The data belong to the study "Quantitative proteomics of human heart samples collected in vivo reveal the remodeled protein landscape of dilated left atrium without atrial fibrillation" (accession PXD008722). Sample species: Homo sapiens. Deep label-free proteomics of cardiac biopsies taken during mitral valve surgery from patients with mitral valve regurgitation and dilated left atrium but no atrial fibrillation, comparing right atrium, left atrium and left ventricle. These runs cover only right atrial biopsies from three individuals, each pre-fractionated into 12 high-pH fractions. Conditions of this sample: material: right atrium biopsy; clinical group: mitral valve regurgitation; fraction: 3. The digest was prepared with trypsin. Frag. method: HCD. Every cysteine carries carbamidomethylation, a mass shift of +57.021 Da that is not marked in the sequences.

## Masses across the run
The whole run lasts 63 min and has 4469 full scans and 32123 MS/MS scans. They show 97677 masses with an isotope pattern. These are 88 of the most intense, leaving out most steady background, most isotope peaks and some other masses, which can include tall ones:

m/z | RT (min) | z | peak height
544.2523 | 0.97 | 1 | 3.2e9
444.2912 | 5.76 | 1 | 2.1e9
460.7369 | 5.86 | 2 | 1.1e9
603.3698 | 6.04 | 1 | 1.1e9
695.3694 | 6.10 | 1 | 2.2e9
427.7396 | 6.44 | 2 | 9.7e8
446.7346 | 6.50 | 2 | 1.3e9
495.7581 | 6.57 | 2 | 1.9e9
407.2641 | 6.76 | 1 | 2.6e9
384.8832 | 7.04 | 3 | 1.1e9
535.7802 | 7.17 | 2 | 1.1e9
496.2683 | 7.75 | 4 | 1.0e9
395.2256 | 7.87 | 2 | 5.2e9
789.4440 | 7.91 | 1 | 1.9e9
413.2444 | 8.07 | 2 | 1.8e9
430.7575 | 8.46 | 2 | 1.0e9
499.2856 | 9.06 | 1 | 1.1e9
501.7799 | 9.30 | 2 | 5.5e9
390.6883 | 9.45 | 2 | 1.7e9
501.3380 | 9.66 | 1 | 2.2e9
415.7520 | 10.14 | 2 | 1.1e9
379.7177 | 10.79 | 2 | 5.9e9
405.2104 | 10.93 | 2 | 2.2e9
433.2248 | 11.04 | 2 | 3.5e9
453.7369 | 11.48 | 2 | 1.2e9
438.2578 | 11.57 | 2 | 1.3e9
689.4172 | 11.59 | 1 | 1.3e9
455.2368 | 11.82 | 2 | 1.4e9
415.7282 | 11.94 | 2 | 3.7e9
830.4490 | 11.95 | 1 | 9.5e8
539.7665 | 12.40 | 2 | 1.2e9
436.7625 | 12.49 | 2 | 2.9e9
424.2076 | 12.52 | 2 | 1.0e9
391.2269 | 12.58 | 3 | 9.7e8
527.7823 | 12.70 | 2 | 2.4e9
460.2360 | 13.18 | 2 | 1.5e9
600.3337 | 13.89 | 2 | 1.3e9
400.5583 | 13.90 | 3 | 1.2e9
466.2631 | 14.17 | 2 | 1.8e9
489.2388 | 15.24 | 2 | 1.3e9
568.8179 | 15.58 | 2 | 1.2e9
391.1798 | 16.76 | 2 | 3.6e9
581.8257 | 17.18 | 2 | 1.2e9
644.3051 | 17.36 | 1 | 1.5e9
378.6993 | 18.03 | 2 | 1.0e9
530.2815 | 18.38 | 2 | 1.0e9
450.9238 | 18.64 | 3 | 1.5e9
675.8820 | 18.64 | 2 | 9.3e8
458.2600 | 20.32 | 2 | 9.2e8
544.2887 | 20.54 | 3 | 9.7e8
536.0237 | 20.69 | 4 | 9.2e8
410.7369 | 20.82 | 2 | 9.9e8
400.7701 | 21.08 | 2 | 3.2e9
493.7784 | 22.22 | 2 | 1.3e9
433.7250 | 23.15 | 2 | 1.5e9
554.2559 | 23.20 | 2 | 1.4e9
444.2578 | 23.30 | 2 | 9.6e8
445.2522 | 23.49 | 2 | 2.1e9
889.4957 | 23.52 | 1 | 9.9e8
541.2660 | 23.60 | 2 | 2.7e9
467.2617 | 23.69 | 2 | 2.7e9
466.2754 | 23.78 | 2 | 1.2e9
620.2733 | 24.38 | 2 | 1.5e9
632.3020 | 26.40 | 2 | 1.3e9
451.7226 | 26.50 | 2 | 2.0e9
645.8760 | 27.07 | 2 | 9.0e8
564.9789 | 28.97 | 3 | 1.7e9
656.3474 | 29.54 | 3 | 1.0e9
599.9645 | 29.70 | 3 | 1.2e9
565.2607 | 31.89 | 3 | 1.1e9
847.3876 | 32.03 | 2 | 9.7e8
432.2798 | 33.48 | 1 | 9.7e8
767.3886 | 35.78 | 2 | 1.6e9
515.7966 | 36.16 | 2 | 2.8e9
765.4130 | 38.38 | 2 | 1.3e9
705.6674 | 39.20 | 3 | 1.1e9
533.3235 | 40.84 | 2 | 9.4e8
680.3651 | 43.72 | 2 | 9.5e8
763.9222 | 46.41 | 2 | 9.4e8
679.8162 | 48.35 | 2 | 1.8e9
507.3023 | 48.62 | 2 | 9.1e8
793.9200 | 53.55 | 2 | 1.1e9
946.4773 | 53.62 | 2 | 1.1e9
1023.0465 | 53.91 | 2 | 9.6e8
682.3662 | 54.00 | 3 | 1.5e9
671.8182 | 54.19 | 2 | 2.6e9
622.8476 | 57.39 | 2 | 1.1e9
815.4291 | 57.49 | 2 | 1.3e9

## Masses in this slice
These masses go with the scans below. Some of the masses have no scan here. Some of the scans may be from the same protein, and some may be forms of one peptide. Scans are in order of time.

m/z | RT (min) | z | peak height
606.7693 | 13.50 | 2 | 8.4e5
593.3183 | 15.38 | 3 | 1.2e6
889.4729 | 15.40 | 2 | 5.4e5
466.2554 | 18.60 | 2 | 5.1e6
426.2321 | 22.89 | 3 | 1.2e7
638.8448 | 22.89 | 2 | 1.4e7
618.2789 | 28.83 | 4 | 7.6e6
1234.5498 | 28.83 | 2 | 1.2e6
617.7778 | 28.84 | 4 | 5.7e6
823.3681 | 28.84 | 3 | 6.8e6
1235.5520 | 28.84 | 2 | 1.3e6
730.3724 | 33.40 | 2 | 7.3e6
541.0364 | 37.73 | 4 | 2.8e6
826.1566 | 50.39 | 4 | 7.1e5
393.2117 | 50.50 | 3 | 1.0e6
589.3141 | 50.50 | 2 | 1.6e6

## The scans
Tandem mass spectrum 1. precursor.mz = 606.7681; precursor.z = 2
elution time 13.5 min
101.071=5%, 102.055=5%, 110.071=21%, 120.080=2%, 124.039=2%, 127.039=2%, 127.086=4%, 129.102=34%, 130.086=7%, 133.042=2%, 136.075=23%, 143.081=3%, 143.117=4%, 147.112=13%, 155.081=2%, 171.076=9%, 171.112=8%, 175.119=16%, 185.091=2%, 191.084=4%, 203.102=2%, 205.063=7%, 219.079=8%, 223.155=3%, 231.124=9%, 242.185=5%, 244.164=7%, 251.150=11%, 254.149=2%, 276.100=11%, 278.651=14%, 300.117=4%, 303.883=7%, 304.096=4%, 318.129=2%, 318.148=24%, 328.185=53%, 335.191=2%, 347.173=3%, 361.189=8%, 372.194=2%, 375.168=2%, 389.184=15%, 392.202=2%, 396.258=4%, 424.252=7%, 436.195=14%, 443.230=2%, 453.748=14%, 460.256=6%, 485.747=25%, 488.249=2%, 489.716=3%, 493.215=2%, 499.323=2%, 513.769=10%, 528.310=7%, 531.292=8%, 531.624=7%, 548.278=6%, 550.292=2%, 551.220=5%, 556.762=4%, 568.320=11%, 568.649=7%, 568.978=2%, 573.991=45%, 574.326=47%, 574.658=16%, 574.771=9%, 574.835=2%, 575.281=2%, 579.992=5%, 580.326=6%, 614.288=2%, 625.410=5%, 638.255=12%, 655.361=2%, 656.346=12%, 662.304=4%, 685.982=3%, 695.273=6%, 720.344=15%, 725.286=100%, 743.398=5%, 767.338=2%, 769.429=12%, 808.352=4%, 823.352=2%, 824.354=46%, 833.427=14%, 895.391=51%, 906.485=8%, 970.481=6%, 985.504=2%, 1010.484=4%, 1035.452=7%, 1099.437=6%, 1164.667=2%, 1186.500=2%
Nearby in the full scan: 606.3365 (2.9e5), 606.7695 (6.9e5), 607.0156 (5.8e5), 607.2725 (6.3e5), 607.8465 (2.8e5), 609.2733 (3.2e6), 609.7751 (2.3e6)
Peak labels:
mz,ion
175.12,y(1)
436.20,y(3)
551.22,y(4)
638.26,y(5)
725.29,y(6)
824.35,y(7)
895.39,y(8)
1099.44,y(10)
171.11,b(2)
318.15,b(3)
389.18,b(4)
488.25,b(5)
575.28,b(6)
1035.45,y(10)-CH4SO
254.15,b(3)-CH4SO
424.25,b(5)-CH4SO
143.12,a(2)
361.19,a(4)
460.26,a(5)
574.77,prec-CH4SO++
276.10,int GM(+15.99)A
375.17,int GM(+15.99)AV
133.04,immonium C(cam)
Top candidate: LGM(+15.99)AVSSDTCR, probability 0.99
From: COMM domain-containing protein 6 (COMMD6, Q7Z4G1)

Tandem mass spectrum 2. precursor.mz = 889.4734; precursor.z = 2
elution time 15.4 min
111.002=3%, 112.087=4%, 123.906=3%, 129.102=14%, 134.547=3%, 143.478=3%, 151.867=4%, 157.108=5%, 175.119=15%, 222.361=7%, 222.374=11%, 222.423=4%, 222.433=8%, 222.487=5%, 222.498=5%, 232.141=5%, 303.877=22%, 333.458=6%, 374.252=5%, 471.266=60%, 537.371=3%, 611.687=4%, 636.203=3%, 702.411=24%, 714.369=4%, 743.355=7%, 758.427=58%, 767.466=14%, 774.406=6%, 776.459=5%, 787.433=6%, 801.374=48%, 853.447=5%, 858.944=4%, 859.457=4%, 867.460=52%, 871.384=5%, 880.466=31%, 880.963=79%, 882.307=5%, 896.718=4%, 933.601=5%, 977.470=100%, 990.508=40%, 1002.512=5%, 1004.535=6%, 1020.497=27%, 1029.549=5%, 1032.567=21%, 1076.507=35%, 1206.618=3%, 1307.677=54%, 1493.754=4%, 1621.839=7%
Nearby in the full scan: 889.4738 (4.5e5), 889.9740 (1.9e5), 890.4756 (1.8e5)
Peak labels:
mz,ion
175.12,y(1)
1004.54,y(10)
1307.68,y(13)
1493.75,y(15)
1621.84,y(16)
471.27,b(4)
774.41,b(7)
157.11,y(1)-H2O
853.45,b(8)-H2O
880.47,prec-H2O++
880.96,prec-NH3++
112.09,immonium R-NH3
Top candidate: RKADTTTPTTSAITASR, probability 0.90
From: Bromodomain-containing protein 3 (BRD3, Q15059)

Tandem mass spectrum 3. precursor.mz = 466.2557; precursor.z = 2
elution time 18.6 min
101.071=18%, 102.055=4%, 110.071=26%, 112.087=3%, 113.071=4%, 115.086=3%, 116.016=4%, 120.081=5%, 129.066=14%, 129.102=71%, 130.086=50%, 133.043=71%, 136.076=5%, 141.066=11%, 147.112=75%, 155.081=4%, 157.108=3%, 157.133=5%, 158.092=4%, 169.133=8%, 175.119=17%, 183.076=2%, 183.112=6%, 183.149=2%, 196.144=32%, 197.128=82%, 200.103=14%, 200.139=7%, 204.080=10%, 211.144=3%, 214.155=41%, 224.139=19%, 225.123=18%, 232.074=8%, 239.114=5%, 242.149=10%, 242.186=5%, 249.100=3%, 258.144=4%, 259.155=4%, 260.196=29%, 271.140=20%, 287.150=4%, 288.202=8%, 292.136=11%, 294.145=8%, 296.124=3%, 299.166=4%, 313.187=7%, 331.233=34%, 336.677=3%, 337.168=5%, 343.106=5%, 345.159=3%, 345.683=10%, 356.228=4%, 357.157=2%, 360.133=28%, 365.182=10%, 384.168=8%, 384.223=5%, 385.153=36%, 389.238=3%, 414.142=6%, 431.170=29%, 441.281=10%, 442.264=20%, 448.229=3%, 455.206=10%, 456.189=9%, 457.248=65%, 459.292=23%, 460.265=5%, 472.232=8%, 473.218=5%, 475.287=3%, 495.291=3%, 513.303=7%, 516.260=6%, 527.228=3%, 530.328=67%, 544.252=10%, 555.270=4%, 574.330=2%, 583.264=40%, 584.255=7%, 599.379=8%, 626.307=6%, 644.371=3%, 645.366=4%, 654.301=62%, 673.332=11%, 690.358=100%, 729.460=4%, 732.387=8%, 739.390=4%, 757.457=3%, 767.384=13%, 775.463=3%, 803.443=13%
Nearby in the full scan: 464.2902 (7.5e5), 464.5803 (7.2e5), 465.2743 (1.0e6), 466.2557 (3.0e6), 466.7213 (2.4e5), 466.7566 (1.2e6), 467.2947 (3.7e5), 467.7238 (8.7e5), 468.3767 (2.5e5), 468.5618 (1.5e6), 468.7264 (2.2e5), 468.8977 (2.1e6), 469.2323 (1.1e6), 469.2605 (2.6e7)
Peak labels:
mz,ion
147.11,y(1)
260.20,y(2)
331.23,y(3)
459.29,y(4)
530.33,y(5)
690.36,y(6)
345.68,y(6)++
803.44,y(7)
242.15,b(2)
473.22,b(4)
129.10,y(1)-H2O
130.09,y(1)-NH3
242.19,y(2)-H2O
441.28,y(4)-H2O
442.26,y(4)-NH3
513.30,y(5)-NH3
673.33,y(6)-NH3
337.17,y(6)-NH3++
224.14,b(2)-H2O
225.12,b(2)-NH3
384.17,b(3)-H2O
385.15,b(3)-NH3
455.21,b(4)-H2O
456.19,b(4)-NH3
583.26,b(5)-H2O
654.30,b(6)-H2O
767.38,b(7)-H2O
101.07,a(1)
214.16,a(2)
457.25,prec-H2O++
200.10,int AQ
204.08,int CA-CO
232.07,int CA
271.14,int AQA
313.19,int QAL
345.16,int LCA
360.13,int CAQ
384.22,int AQAL
431.17,int CAQA
133.04,immonium C(cam)
Top candidate: QLCAQALK, probability 0.99
From: Mitochondrial enolase superfamily member 1 (ENOSF1, Q7L5Y1)

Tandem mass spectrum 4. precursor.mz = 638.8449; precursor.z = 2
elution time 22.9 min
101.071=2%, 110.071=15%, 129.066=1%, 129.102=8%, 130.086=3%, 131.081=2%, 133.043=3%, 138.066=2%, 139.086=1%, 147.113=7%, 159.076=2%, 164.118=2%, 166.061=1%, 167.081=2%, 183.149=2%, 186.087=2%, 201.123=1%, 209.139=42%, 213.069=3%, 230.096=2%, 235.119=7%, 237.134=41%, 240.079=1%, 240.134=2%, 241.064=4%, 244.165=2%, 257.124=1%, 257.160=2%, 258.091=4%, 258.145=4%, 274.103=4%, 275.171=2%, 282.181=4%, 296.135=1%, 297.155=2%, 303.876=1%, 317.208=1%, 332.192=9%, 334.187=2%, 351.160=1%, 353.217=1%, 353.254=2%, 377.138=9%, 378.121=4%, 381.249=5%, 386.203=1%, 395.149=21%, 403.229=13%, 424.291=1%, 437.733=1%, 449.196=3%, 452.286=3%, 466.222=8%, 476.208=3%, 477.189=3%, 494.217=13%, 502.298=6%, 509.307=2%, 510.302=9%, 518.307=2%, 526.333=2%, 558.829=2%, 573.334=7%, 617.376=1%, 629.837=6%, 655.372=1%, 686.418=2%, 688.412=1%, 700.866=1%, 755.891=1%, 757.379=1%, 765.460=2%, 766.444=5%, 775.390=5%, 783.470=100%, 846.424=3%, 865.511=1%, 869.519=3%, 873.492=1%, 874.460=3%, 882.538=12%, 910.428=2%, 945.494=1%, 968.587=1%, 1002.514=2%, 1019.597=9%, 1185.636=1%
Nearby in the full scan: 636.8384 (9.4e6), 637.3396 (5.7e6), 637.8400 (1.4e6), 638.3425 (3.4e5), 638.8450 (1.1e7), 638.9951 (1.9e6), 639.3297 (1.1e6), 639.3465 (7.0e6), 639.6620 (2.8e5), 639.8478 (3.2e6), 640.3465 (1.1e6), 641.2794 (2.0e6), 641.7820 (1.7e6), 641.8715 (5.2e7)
Peak labels:
mz,ion
147.11,y(1)
275.17,y(2)
332.19,y(3)
403.23,y(4)
502.30,y(5)
573.33,y(6)
686.42,y(7)
783.47,y(8)
882.54,y(9)
1019.60,y(10)
510.30,y(10)++
558.83,y(11)++
258.09,b(2)
395.15,b(3)
494.22,b(4)
775.39,b(7)
874.46,b(8)
437.73,b(8)++
945.49,b(9)
1002.51,b(10)
129.10,y(1)-H2O
130.09,y(1)-NH3
257.16,y(2)-H2O
258.15,y(2)-NH3
386.20,y(4)-NH3
766.44,y(8)-NH3
865.51,y(9)-NH3
240.08,b(2)-H2O
377.14,b(3)-H2O
476.21,b(4)-H2O
757.38,b(7)-H2O
133.04,a(1)
230.10,a(2)
466.22,a(4)
629.84,prec-H2O++
129.07,int AG
186.09,int GQ
209.14,int HV-CO
235.12,int PH
237.13,int HV
257.12,int AGQ
282.18,int PIA
334.19,int PHV
381.25,int VPIA
452.29,int PIAVA
509.31,int PIAVAG
101.07,immonium Q
110.07,immonium H
Top candidate: CPHVPIAVAGQK, probability 0.99
From: Obscurin (OBSCN, Q5VST9)

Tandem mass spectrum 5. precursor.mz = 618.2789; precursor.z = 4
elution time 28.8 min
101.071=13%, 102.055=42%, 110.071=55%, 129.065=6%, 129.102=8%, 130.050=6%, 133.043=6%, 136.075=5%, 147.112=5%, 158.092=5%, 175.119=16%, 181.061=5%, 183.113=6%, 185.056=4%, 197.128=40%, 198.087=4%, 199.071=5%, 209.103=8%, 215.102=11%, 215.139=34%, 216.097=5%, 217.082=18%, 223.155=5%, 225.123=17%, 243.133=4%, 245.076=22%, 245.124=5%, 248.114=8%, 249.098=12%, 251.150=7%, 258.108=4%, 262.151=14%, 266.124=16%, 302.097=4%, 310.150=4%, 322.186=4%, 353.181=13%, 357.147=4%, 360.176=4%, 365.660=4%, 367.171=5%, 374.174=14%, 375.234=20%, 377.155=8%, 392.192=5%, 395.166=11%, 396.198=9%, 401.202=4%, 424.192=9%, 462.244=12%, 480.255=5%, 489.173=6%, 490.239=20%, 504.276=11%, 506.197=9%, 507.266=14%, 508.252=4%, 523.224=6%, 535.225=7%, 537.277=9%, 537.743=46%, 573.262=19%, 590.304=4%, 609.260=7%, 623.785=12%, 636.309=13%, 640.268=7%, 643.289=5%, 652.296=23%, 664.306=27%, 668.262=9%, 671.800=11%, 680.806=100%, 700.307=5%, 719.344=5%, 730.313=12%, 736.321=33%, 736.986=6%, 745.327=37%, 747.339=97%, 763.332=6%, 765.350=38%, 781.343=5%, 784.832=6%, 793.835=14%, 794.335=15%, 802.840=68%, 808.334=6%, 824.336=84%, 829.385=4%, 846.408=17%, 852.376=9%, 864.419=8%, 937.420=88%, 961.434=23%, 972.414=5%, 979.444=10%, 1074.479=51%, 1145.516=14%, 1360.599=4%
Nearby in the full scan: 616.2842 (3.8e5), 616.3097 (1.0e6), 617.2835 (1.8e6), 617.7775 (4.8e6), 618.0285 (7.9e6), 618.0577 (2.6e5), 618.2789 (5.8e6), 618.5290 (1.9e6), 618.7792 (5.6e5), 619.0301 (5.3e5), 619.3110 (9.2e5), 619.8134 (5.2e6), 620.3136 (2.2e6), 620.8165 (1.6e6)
Peak labels:
mz,ion
175.12,y(1)
262.15,y(2)
375.23,y(3)
504.28,y(4)
664.31,y(5)
824.34,y(6)
937.42,y(7)
1074.48,y(8)
537.74,y(8)++
1145.52,y(9)
573.26,y(9)++
623.79,y(10)++
652.30,y(11)++
1360.60,y(12)
680.81,y(12)++
745.33,y(13)++
802.84,y(14)++
852.38,y(15)++
243.13,b(2)
508.25,b(4)
636.31,b(5)
765.35,b(6)
864.42,b(7)
979.44,b(8)
736.32,b(19)+++
158.09,y(1)-NH3
245.12,y(2)-NH3
643.29,y(11)-H2O++
671.80,y(12)-H2O++
793.84,y(14)-H2O++
794.34,y(14)-NH3++
972.41,y(17)-NH3++
225.12,b(2)-H2O
353.18,b(3)-H2O
490.24,b(4)-H2O
747.34,b(6)-H2O
374.17,b(6)-H2O++
846.41,b(7)-H2O
961.43,b(8)-H2O
102.06,a(1)
215.14,a(2)
480.26,a(4)
198.09,int GGT-H2O
209.10,int AH
215.10,int VD
216.10,int GGT
217.08,int DE-CO
223.16,int HL-CO
245.08,int DE
251.15,int HL
258.11,int QE
266.12,int QH
302.10,int DEG
310.15,int TAH
322.19,int AHL
367.17,int GTAH
377.16,int HQE-H2O
395.17,int HQE
507.27,int LQHQ
523.22,int QHQE
101.07,immonium Q
110.07,immonium H
133.04,immonium C(cam)
Top candidate: ELQHQEVDEGGTAHLCCELSR as its M+2 isotope, probability 0.99
From: Obscurin (OBSCN, Q5VST9)

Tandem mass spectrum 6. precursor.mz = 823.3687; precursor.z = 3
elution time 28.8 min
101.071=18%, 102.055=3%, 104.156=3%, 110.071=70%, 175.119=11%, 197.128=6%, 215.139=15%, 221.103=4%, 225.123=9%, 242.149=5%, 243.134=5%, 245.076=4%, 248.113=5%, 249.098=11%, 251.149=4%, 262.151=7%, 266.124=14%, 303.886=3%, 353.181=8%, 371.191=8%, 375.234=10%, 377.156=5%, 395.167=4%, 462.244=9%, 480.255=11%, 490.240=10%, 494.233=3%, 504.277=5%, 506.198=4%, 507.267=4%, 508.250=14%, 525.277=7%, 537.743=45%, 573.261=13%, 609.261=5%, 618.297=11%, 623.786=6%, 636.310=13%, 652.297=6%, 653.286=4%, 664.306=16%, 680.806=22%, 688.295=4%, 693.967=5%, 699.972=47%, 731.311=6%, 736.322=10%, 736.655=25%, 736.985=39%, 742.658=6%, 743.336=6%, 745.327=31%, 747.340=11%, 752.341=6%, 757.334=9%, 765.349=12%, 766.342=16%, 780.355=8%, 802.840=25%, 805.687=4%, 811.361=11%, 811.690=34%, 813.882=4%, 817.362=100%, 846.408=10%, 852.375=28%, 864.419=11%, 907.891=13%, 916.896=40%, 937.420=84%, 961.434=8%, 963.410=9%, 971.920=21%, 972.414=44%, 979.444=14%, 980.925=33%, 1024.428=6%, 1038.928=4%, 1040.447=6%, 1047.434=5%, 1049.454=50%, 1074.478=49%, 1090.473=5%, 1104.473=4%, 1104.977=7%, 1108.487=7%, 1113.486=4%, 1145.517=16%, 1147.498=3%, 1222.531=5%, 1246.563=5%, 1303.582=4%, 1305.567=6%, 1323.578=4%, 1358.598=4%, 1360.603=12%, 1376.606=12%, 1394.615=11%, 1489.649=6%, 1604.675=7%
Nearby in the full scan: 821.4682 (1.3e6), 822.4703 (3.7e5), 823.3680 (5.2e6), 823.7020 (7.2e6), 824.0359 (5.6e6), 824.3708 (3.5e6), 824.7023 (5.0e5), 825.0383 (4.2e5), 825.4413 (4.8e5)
Peak labels:
mz,ion
175.12,y(1)
262.15,y(2)
375.23,y(3)
504.28,y(4)
664.31,y(5)
937.42,y(7)
1074.48,y(8)
537.74,y(8)++
1145.52,y(9)
573.26,y(9)++
1246.56,y(10)
623.79,y(10)++
1303.58,y(11)
652.30,y(11)++
1360.60,y(12)
680.81,y(12)++
1489.65,y(13)
745.33,y(13)++
1604.68,y(14)
802.84,y(14)++
852.38,y(15)++
916.90,y(16)++
980.93,y(17)++
1049.45,y(18)++
699.97,y(18)+++
1113.49,y(19)++
742.66,y(19)+++
780.36,y(20)+++
243.13,b(2)
371.19,b(3)
508.25,b(4)
636.31,b(5)
765.35,b(6)
864.42,b(7)
979.44,b(8)
1108.49,b(9)
1222.53,b(11)
1323.58,b(12)
1394.62,b(13)
766.34,b(14)++
1047.43,b(18)++
1147.50,b(20)++
736.32,y(13)-H2O++
907.89,y(16)-H2O++
971.92,y(17)-H2O++
972.41,y(17)-NH3++
1040.45,y(18)-H2O++
1104.47,y(19)-H2O++
1104.98,y(19)-NH3++
225.12,b(2)-H2O
353.18,b(3)-H2O
490.24,b(4)-H2O
618.30,b(5)-H2O
747.34,b(6)-H2O
846.41,b(7)-H2O
961.43,b(8)-H2O
1090.47,b(9)-H2O
1305.57,b(12)-H2O
653.29,b(12)-H2O++
1376.61,b(13)-H2O
757.33,b(14)-H2O++
813.88,b(15)-H2O++
1038.93,b(18)-NH3++
102.06,a(1)
215.14,a(2)
480.26,a(4)
817.36,prec-H2O+++
242.15,int LQ
245.08,int DE
251.15,int HL
266.12,int QH
377.16,int HQE-H2O
395.17,int HQE
494.23,int HQEV
507.27,int LQHQ
101.07,immonium Q
110.07,immonium H
Top candidate: ELQHQEVDEGGTAHLCCELSR, probability 0.99
From: Obscurin (OBSCN, Q5VST9)

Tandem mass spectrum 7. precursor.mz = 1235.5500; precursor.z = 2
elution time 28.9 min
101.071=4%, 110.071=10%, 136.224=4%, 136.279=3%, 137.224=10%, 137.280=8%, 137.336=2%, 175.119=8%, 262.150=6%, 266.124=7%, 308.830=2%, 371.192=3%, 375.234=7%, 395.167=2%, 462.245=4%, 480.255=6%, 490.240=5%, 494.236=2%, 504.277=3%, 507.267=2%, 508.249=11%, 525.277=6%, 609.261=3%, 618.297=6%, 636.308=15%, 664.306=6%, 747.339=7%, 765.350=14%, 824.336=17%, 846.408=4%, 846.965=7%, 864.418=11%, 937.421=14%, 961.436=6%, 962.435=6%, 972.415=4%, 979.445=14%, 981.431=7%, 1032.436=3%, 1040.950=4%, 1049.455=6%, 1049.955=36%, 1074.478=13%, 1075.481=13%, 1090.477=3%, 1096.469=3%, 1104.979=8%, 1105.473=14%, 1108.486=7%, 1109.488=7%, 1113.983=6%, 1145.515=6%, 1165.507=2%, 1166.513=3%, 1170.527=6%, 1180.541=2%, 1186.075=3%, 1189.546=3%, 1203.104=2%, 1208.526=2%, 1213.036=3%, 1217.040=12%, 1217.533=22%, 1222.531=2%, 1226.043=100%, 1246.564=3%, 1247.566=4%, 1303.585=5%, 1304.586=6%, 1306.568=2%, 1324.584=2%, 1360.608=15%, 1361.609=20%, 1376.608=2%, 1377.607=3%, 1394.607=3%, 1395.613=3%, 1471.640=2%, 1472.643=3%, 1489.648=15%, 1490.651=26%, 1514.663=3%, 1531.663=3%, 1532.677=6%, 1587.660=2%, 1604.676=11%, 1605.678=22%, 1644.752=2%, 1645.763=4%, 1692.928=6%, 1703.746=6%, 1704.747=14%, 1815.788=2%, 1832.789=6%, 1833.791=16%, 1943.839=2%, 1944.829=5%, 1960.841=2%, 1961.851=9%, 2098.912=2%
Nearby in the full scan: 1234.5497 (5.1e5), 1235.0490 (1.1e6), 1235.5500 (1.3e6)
Peak labels:
mz,ion
175.12,y(1)
262.15,y(2)
375.23,y(3)
504.28,y(4)
664.31,y(5)
824.34,y(6)
937.42,y(7)
1074.48,y(8)
1145.52,y(9)
1246.56,y(10)
1303.59,y(11)
1360.61,y(12)
1489.65,y(13)
1604.68,y(14)
1703.75,y(15)
1832.79,y(16)
1960.84,y(17)
1049.46,y(18)++
371.19,b(3)
508.25,b(4)
636.31,b(5)
765.35,b(6)
864.42,b(7)
979.45,b(8)
1108.49,b(9)
1165.51,b(10)
1222.53,b(11)
1394.61,b(13)
1531.66,b(14)
1644.75,b(15)
1471.64,y(13)-H2O
1587.66,y(14)-NH3
972.42,y(17)-NH3++
1040.95,y(18)-NH3++
1104.98,y(19)-NH3++
490.24,b(4)-H2O
618.30,b(5)-H2O
747.34,b(6)-H2O
846.41,b(7)-H2O
961.44,b(8)-H2O
1090.48,b(9)-H2O
1376.61,b(13)-H2O
480.26,a(4)
1226.04,prec-NH3++
266.12,int QH
395.17,int HQE
494.24,int HQEV
507.27,int LQHQ
101.07,immonium Q
110.07,immonium H
962.44,b(8)-H2O 13C
1049.96,y(18)++ 13C
1075.48,y(8) 13C
1105.47,y(19)-NH3++ 13C
1109.49,b(9) 13C
1166.51,b(10) 13C
1247.57,y(10) 13C
1304.59,y(11) 13C
1361.61,y(12) 13C
1377.61,b(13)-H2O 13C
1395.61,b(13) 13C
1472.64,y(13)-H2O 13C
1490.65,y(13) 13C
1532.68,b(14) 13C
1605.68,y(14) 13C
1645.76,b(15) 13C
1704.75,y(15) 13C
1833.79,y(16) 13C
1961.85,y(17) 13C
Top candidate: ELQHQEVDEGGTAHLCCELSR as its M+2 isotope, probability 0.99
From: Obscurin (OBSCN, Q5VST9)

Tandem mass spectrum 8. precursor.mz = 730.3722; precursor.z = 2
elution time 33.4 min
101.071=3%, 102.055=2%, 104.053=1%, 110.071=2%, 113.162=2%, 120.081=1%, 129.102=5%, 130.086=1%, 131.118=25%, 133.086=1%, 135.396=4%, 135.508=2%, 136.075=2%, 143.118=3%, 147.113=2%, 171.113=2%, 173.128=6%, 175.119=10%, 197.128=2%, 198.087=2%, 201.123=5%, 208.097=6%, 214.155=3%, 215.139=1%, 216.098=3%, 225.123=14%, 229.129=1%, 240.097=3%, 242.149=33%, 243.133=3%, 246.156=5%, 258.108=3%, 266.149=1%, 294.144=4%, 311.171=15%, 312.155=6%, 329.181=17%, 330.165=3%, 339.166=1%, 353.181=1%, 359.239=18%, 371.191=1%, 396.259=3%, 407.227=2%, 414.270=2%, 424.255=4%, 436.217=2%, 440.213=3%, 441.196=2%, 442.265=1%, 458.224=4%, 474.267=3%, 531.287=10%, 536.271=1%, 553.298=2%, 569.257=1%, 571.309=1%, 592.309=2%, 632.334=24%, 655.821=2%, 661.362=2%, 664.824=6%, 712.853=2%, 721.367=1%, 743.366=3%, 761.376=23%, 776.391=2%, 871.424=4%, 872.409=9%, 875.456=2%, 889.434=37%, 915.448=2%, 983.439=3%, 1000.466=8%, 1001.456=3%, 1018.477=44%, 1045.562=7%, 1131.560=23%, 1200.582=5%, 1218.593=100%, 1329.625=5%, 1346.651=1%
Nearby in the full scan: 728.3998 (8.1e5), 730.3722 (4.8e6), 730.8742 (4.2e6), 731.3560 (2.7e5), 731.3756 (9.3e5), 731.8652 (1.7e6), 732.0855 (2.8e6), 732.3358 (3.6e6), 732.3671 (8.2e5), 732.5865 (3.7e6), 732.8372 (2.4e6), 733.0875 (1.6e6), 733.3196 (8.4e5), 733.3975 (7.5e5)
Peak labels:
mz,ion
175.12,y(1)
246.16,y(2)
359.24,y(3)
474.27,y(4)
531.29,y(5)
632.33,y(6)
761.38,y(7)
889.43,y(8)
1018.48,y(9)
1131.56,y(10)
1218.59,y(11)
1346.65,y(12)
242.15,b(2)
329.18,b(3)
442.27,b(4)
571.31,b(5)
229.13,y(2)-NH3
743.37,y(7)-H2O
871.42,y(8)-H2O
872.41,y(8)-NH3
436.22,y(8)-H2O++
1000.47,y(9)-H2O
1001.46,y(9)-NH3
1200.58,y(11)-H2O
1329.63,y(12)-NH3
664.82,y(12)-H2O++
225.12,b(2)-NH3
311.17,b(3)-H2O
312.16,b(3)-NH3
424.26,b(4)-H2O
553.30,b(5)-H2O
214.16,a(2)
414.27,a(4)
721.37,prec-H2O++
173.13,int SL-CO
198.09,int QS-H2O
201.12,int SL
215.14,int LE-CO
216.10,int QS
240.10,int EQ-H2O
243.13,int LE
258.11,int EQ
330.17,int SLE
353.18,int LEQ-H2O
371.19,int LEQ
458.22,int QSLE
101.07,immonium Q
102.06,immonium E
Top candidate: LQSLEQETGDIAR, probability 0.99
From: Obscurin (OBSCN, Q5VST9)

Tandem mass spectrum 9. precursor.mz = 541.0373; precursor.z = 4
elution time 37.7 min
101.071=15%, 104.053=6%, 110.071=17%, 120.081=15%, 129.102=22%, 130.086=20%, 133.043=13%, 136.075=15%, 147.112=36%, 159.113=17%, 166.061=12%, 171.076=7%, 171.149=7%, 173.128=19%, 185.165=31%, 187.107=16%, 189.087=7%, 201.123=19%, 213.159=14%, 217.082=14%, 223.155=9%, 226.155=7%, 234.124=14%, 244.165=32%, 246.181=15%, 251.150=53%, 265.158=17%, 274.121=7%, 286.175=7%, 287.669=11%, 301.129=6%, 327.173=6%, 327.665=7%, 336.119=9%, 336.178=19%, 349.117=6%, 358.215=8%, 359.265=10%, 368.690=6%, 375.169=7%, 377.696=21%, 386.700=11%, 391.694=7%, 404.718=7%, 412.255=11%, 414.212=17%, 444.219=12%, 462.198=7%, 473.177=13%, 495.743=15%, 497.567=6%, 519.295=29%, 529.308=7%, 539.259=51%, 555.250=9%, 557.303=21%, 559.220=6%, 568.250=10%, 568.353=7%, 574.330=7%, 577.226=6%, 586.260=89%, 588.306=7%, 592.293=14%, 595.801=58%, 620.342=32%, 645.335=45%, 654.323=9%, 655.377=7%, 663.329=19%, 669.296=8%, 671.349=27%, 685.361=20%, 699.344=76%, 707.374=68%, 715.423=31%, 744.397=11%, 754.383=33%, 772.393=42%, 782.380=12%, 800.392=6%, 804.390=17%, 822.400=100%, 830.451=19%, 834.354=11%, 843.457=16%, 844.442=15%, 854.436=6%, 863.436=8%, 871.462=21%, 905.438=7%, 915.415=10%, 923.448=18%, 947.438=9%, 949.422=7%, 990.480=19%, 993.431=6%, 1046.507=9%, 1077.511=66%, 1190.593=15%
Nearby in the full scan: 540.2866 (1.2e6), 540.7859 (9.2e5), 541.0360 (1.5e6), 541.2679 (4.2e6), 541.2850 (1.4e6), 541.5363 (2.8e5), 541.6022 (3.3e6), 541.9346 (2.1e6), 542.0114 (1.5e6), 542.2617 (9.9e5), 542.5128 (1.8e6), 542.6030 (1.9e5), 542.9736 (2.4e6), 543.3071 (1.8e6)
Peak labels:
mz,ion
147.11,y(1)
244.17,y(2)
412.26,y(4)
568.35,y(5)
715.42,y(6)
358.22,y(6)++
830.45,y(7)
990.48,y(8)
495.74,y(8)++
1077.51,y(9)
539.26,y(9)++
1190.59,y(10)
595.80,y(10)++
645.34,y(11)++
444.22,b(4)
557.30,b(5)
685.36,b(6)
772.39,b(7)
386.70,b(7)++
871.46,b(8)
129.10,y(1)-H2O
130.09,y(1)-NH3
226.16,y(2)-H2O
754.38,b(7)-H2O
377.70,b(7)-H2O++
854.44,b(8)-NH3
529.31,a(5)
744.40,a(7)
286.18,int SVV
101.07,immonium Q
120.08,immonium F
133.04,immonium C(cam)
Top candidate: TGRELQSVVLSCDFRPAPK as its M+1 isotope, probability 0.99
From: Obscurin (OBSCN, Q5VST9)

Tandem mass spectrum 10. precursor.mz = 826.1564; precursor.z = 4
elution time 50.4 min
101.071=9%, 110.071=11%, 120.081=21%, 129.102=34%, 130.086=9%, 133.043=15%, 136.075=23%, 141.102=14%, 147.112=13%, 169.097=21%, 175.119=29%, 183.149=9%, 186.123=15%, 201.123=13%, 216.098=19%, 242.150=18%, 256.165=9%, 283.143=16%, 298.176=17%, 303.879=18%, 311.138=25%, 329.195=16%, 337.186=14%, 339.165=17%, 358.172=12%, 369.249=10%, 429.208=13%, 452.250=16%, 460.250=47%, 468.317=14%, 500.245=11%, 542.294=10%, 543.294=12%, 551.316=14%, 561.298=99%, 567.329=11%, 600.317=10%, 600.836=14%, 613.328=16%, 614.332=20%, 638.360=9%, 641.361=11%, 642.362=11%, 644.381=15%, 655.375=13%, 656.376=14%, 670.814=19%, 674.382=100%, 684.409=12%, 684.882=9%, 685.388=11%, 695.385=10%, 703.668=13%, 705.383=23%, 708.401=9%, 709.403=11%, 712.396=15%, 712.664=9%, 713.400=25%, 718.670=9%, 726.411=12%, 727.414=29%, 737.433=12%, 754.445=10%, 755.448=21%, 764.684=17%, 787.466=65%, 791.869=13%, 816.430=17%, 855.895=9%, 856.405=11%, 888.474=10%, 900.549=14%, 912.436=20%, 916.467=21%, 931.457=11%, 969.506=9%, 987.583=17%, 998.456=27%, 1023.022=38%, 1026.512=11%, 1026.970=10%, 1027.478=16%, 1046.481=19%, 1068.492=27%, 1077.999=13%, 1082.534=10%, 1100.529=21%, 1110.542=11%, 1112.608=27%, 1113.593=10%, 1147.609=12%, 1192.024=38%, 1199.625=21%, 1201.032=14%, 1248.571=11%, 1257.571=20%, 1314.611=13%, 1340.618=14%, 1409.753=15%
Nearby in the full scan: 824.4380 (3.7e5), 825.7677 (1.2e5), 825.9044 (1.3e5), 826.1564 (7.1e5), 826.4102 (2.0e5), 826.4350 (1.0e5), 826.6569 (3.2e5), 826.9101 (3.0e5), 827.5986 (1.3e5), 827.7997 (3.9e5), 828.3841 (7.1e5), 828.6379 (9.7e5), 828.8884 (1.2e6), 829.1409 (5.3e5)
Peak labels:
mz,ion
175.12,y(1)
460.25,y(4)
561.30,y(5)
674.38,y(6)
787.47,y(7)
900.55,y(8)
987.58,y(9)
1147.61,y(10)
791.87,b(14)++
855.90,b(15)++
912.44,b(16)++
998.46,b(18)++
1026.97,b(19)++
718.67,b(20)+++
1201.03,b(22)++
1257.57,b(23)++
656.38,y(6)-H2O
1068.49,b(20)-H2O++
1192.02,b(22)-H2O++
1248.57,b(23)-H2O++
101.07,immonium Q
110.07,immonium H
133.04,immonium C(cam)
1027.48,b(19)++ 13C
Top candidate: DGVELTDGRHHHIDQLGDGTCSLLITGLDR as its M+1 isotope, probability 0.90
From: Obscurin (OBSCN, Q5VST9)

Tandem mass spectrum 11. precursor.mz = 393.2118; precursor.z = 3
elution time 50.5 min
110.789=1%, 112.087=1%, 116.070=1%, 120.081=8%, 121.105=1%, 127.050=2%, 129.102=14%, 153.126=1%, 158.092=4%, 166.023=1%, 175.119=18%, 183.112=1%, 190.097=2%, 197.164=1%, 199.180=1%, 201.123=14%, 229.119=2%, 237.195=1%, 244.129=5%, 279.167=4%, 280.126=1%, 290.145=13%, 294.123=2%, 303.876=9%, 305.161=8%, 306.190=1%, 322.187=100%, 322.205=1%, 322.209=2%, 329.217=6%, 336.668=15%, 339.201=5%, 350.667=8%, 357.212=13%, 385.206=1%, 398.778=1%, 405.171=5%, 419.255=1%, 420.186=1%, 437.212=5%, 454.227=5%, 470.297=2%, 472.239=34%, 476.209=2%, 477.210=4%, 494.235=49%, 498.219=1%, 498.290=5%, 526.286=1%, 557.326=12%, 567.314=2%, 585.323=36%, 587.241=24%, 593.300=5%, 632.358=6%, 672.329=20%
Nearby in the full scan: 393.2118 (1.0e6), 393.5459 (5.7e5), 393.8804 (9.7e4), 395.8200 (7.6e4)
Peak labels:
mz,ion
175.12,y(1)
322.19,y(2)
437.21,y(3)
494.24,y(4)
593.30,y(5)
229.12,b(2)
357.21,b(3)
472.24,b(4)
585.32,b(5)
158.09,y(1)-NH3
305.16,y(2)-NH3
420.19,y(3)-NH3
477.21,y(4)-NH3
339.20,b(3)-H2O
454.23,b(4)-H2O
567.31,b(5)-H2O
201.12,a(2)
329.22,a(3)
557.33,a(5)
244.13,int KD
385.21,int DIVG
470.30,int LKDI
112.09,immonium R-NH3
120.08,immonium F
Top candidate: DLKDIVGDFR, probability 0.99
From: Mitochondrial enolase superfamily member 1 (ENOSF1, Q7L5Y1)

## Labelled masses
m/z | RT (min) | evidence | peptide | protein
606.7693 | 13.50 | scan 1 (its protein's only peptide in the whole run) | LGM(+15.99)AVSSDTCR | COMMD6 (rests on one peptide)
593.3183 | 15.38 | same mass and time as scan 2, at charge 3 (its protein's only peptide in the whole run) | RKADTTTPTTSAITASR | BRD3 (rests on one peptide)
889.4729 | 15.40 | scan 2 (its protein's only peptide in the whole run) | RKADTTTPTTSAITASR | BRD3 (rests on one peptide)
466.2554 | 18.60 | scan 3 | QLCAQALK | ENOSF1
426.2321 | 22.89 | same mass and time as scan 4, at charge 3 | CPHVPIAVAGQK | OBSCN
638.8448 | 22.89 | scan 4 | CPHVPIAVAGQK | OBSCN
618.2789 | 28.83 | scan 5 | ELQHQEVDEGGTAHLCCELSR as its M+2 isotope | OBSCN
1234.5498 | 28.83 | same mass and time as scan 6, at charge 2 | ELQHQEVDEGGTAHLCCELSR | OBSCN
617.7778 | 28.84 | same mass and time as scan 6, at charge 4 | ELQHQEVDEGGTAHLCCELSR | OBSCN
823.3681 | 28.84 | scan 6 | ELQHQEVDEGGTAHLCCELSR | OBSCN
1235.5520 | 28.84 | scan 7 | ELQHQEVDEGGTAHLCCELSR as its M+2 isotope | OBSCN
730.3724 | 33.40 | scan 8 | LQSLEQETGDIAR | OBSCN
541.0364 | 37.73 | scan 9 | TGRELQSVVLSCDFRPAPK as its M+1 isotope | OBSCN
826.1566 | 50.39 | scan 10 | DGVELTDGRHHHIDQLGDGTCSLLITGLDR as its M+1 isotope | OBSCN
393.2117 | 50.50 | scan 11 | DLKDIVGDFR | ENOSF1
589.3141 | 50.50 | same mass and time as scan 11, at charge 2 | DLKDIVGDFR | ENOSF1

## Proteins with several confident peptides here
- Scans 3 and 11: 2 peptides of Mitochondrial enolase superfamily member 1 (ENOSF1, Q7L5Y1). These scans cover residues 80-89 and 206-213 of its 443 residues.
- Scans 4, 5, 6, 7, 8, 9 and 10: 5 peptides of Obscurin (OBSCN, Q5VST9). These scans cover residues 2479-2497, 3984-4004, 4074-4086, 4934-4963 and 5726-5737 of its 7968 residues.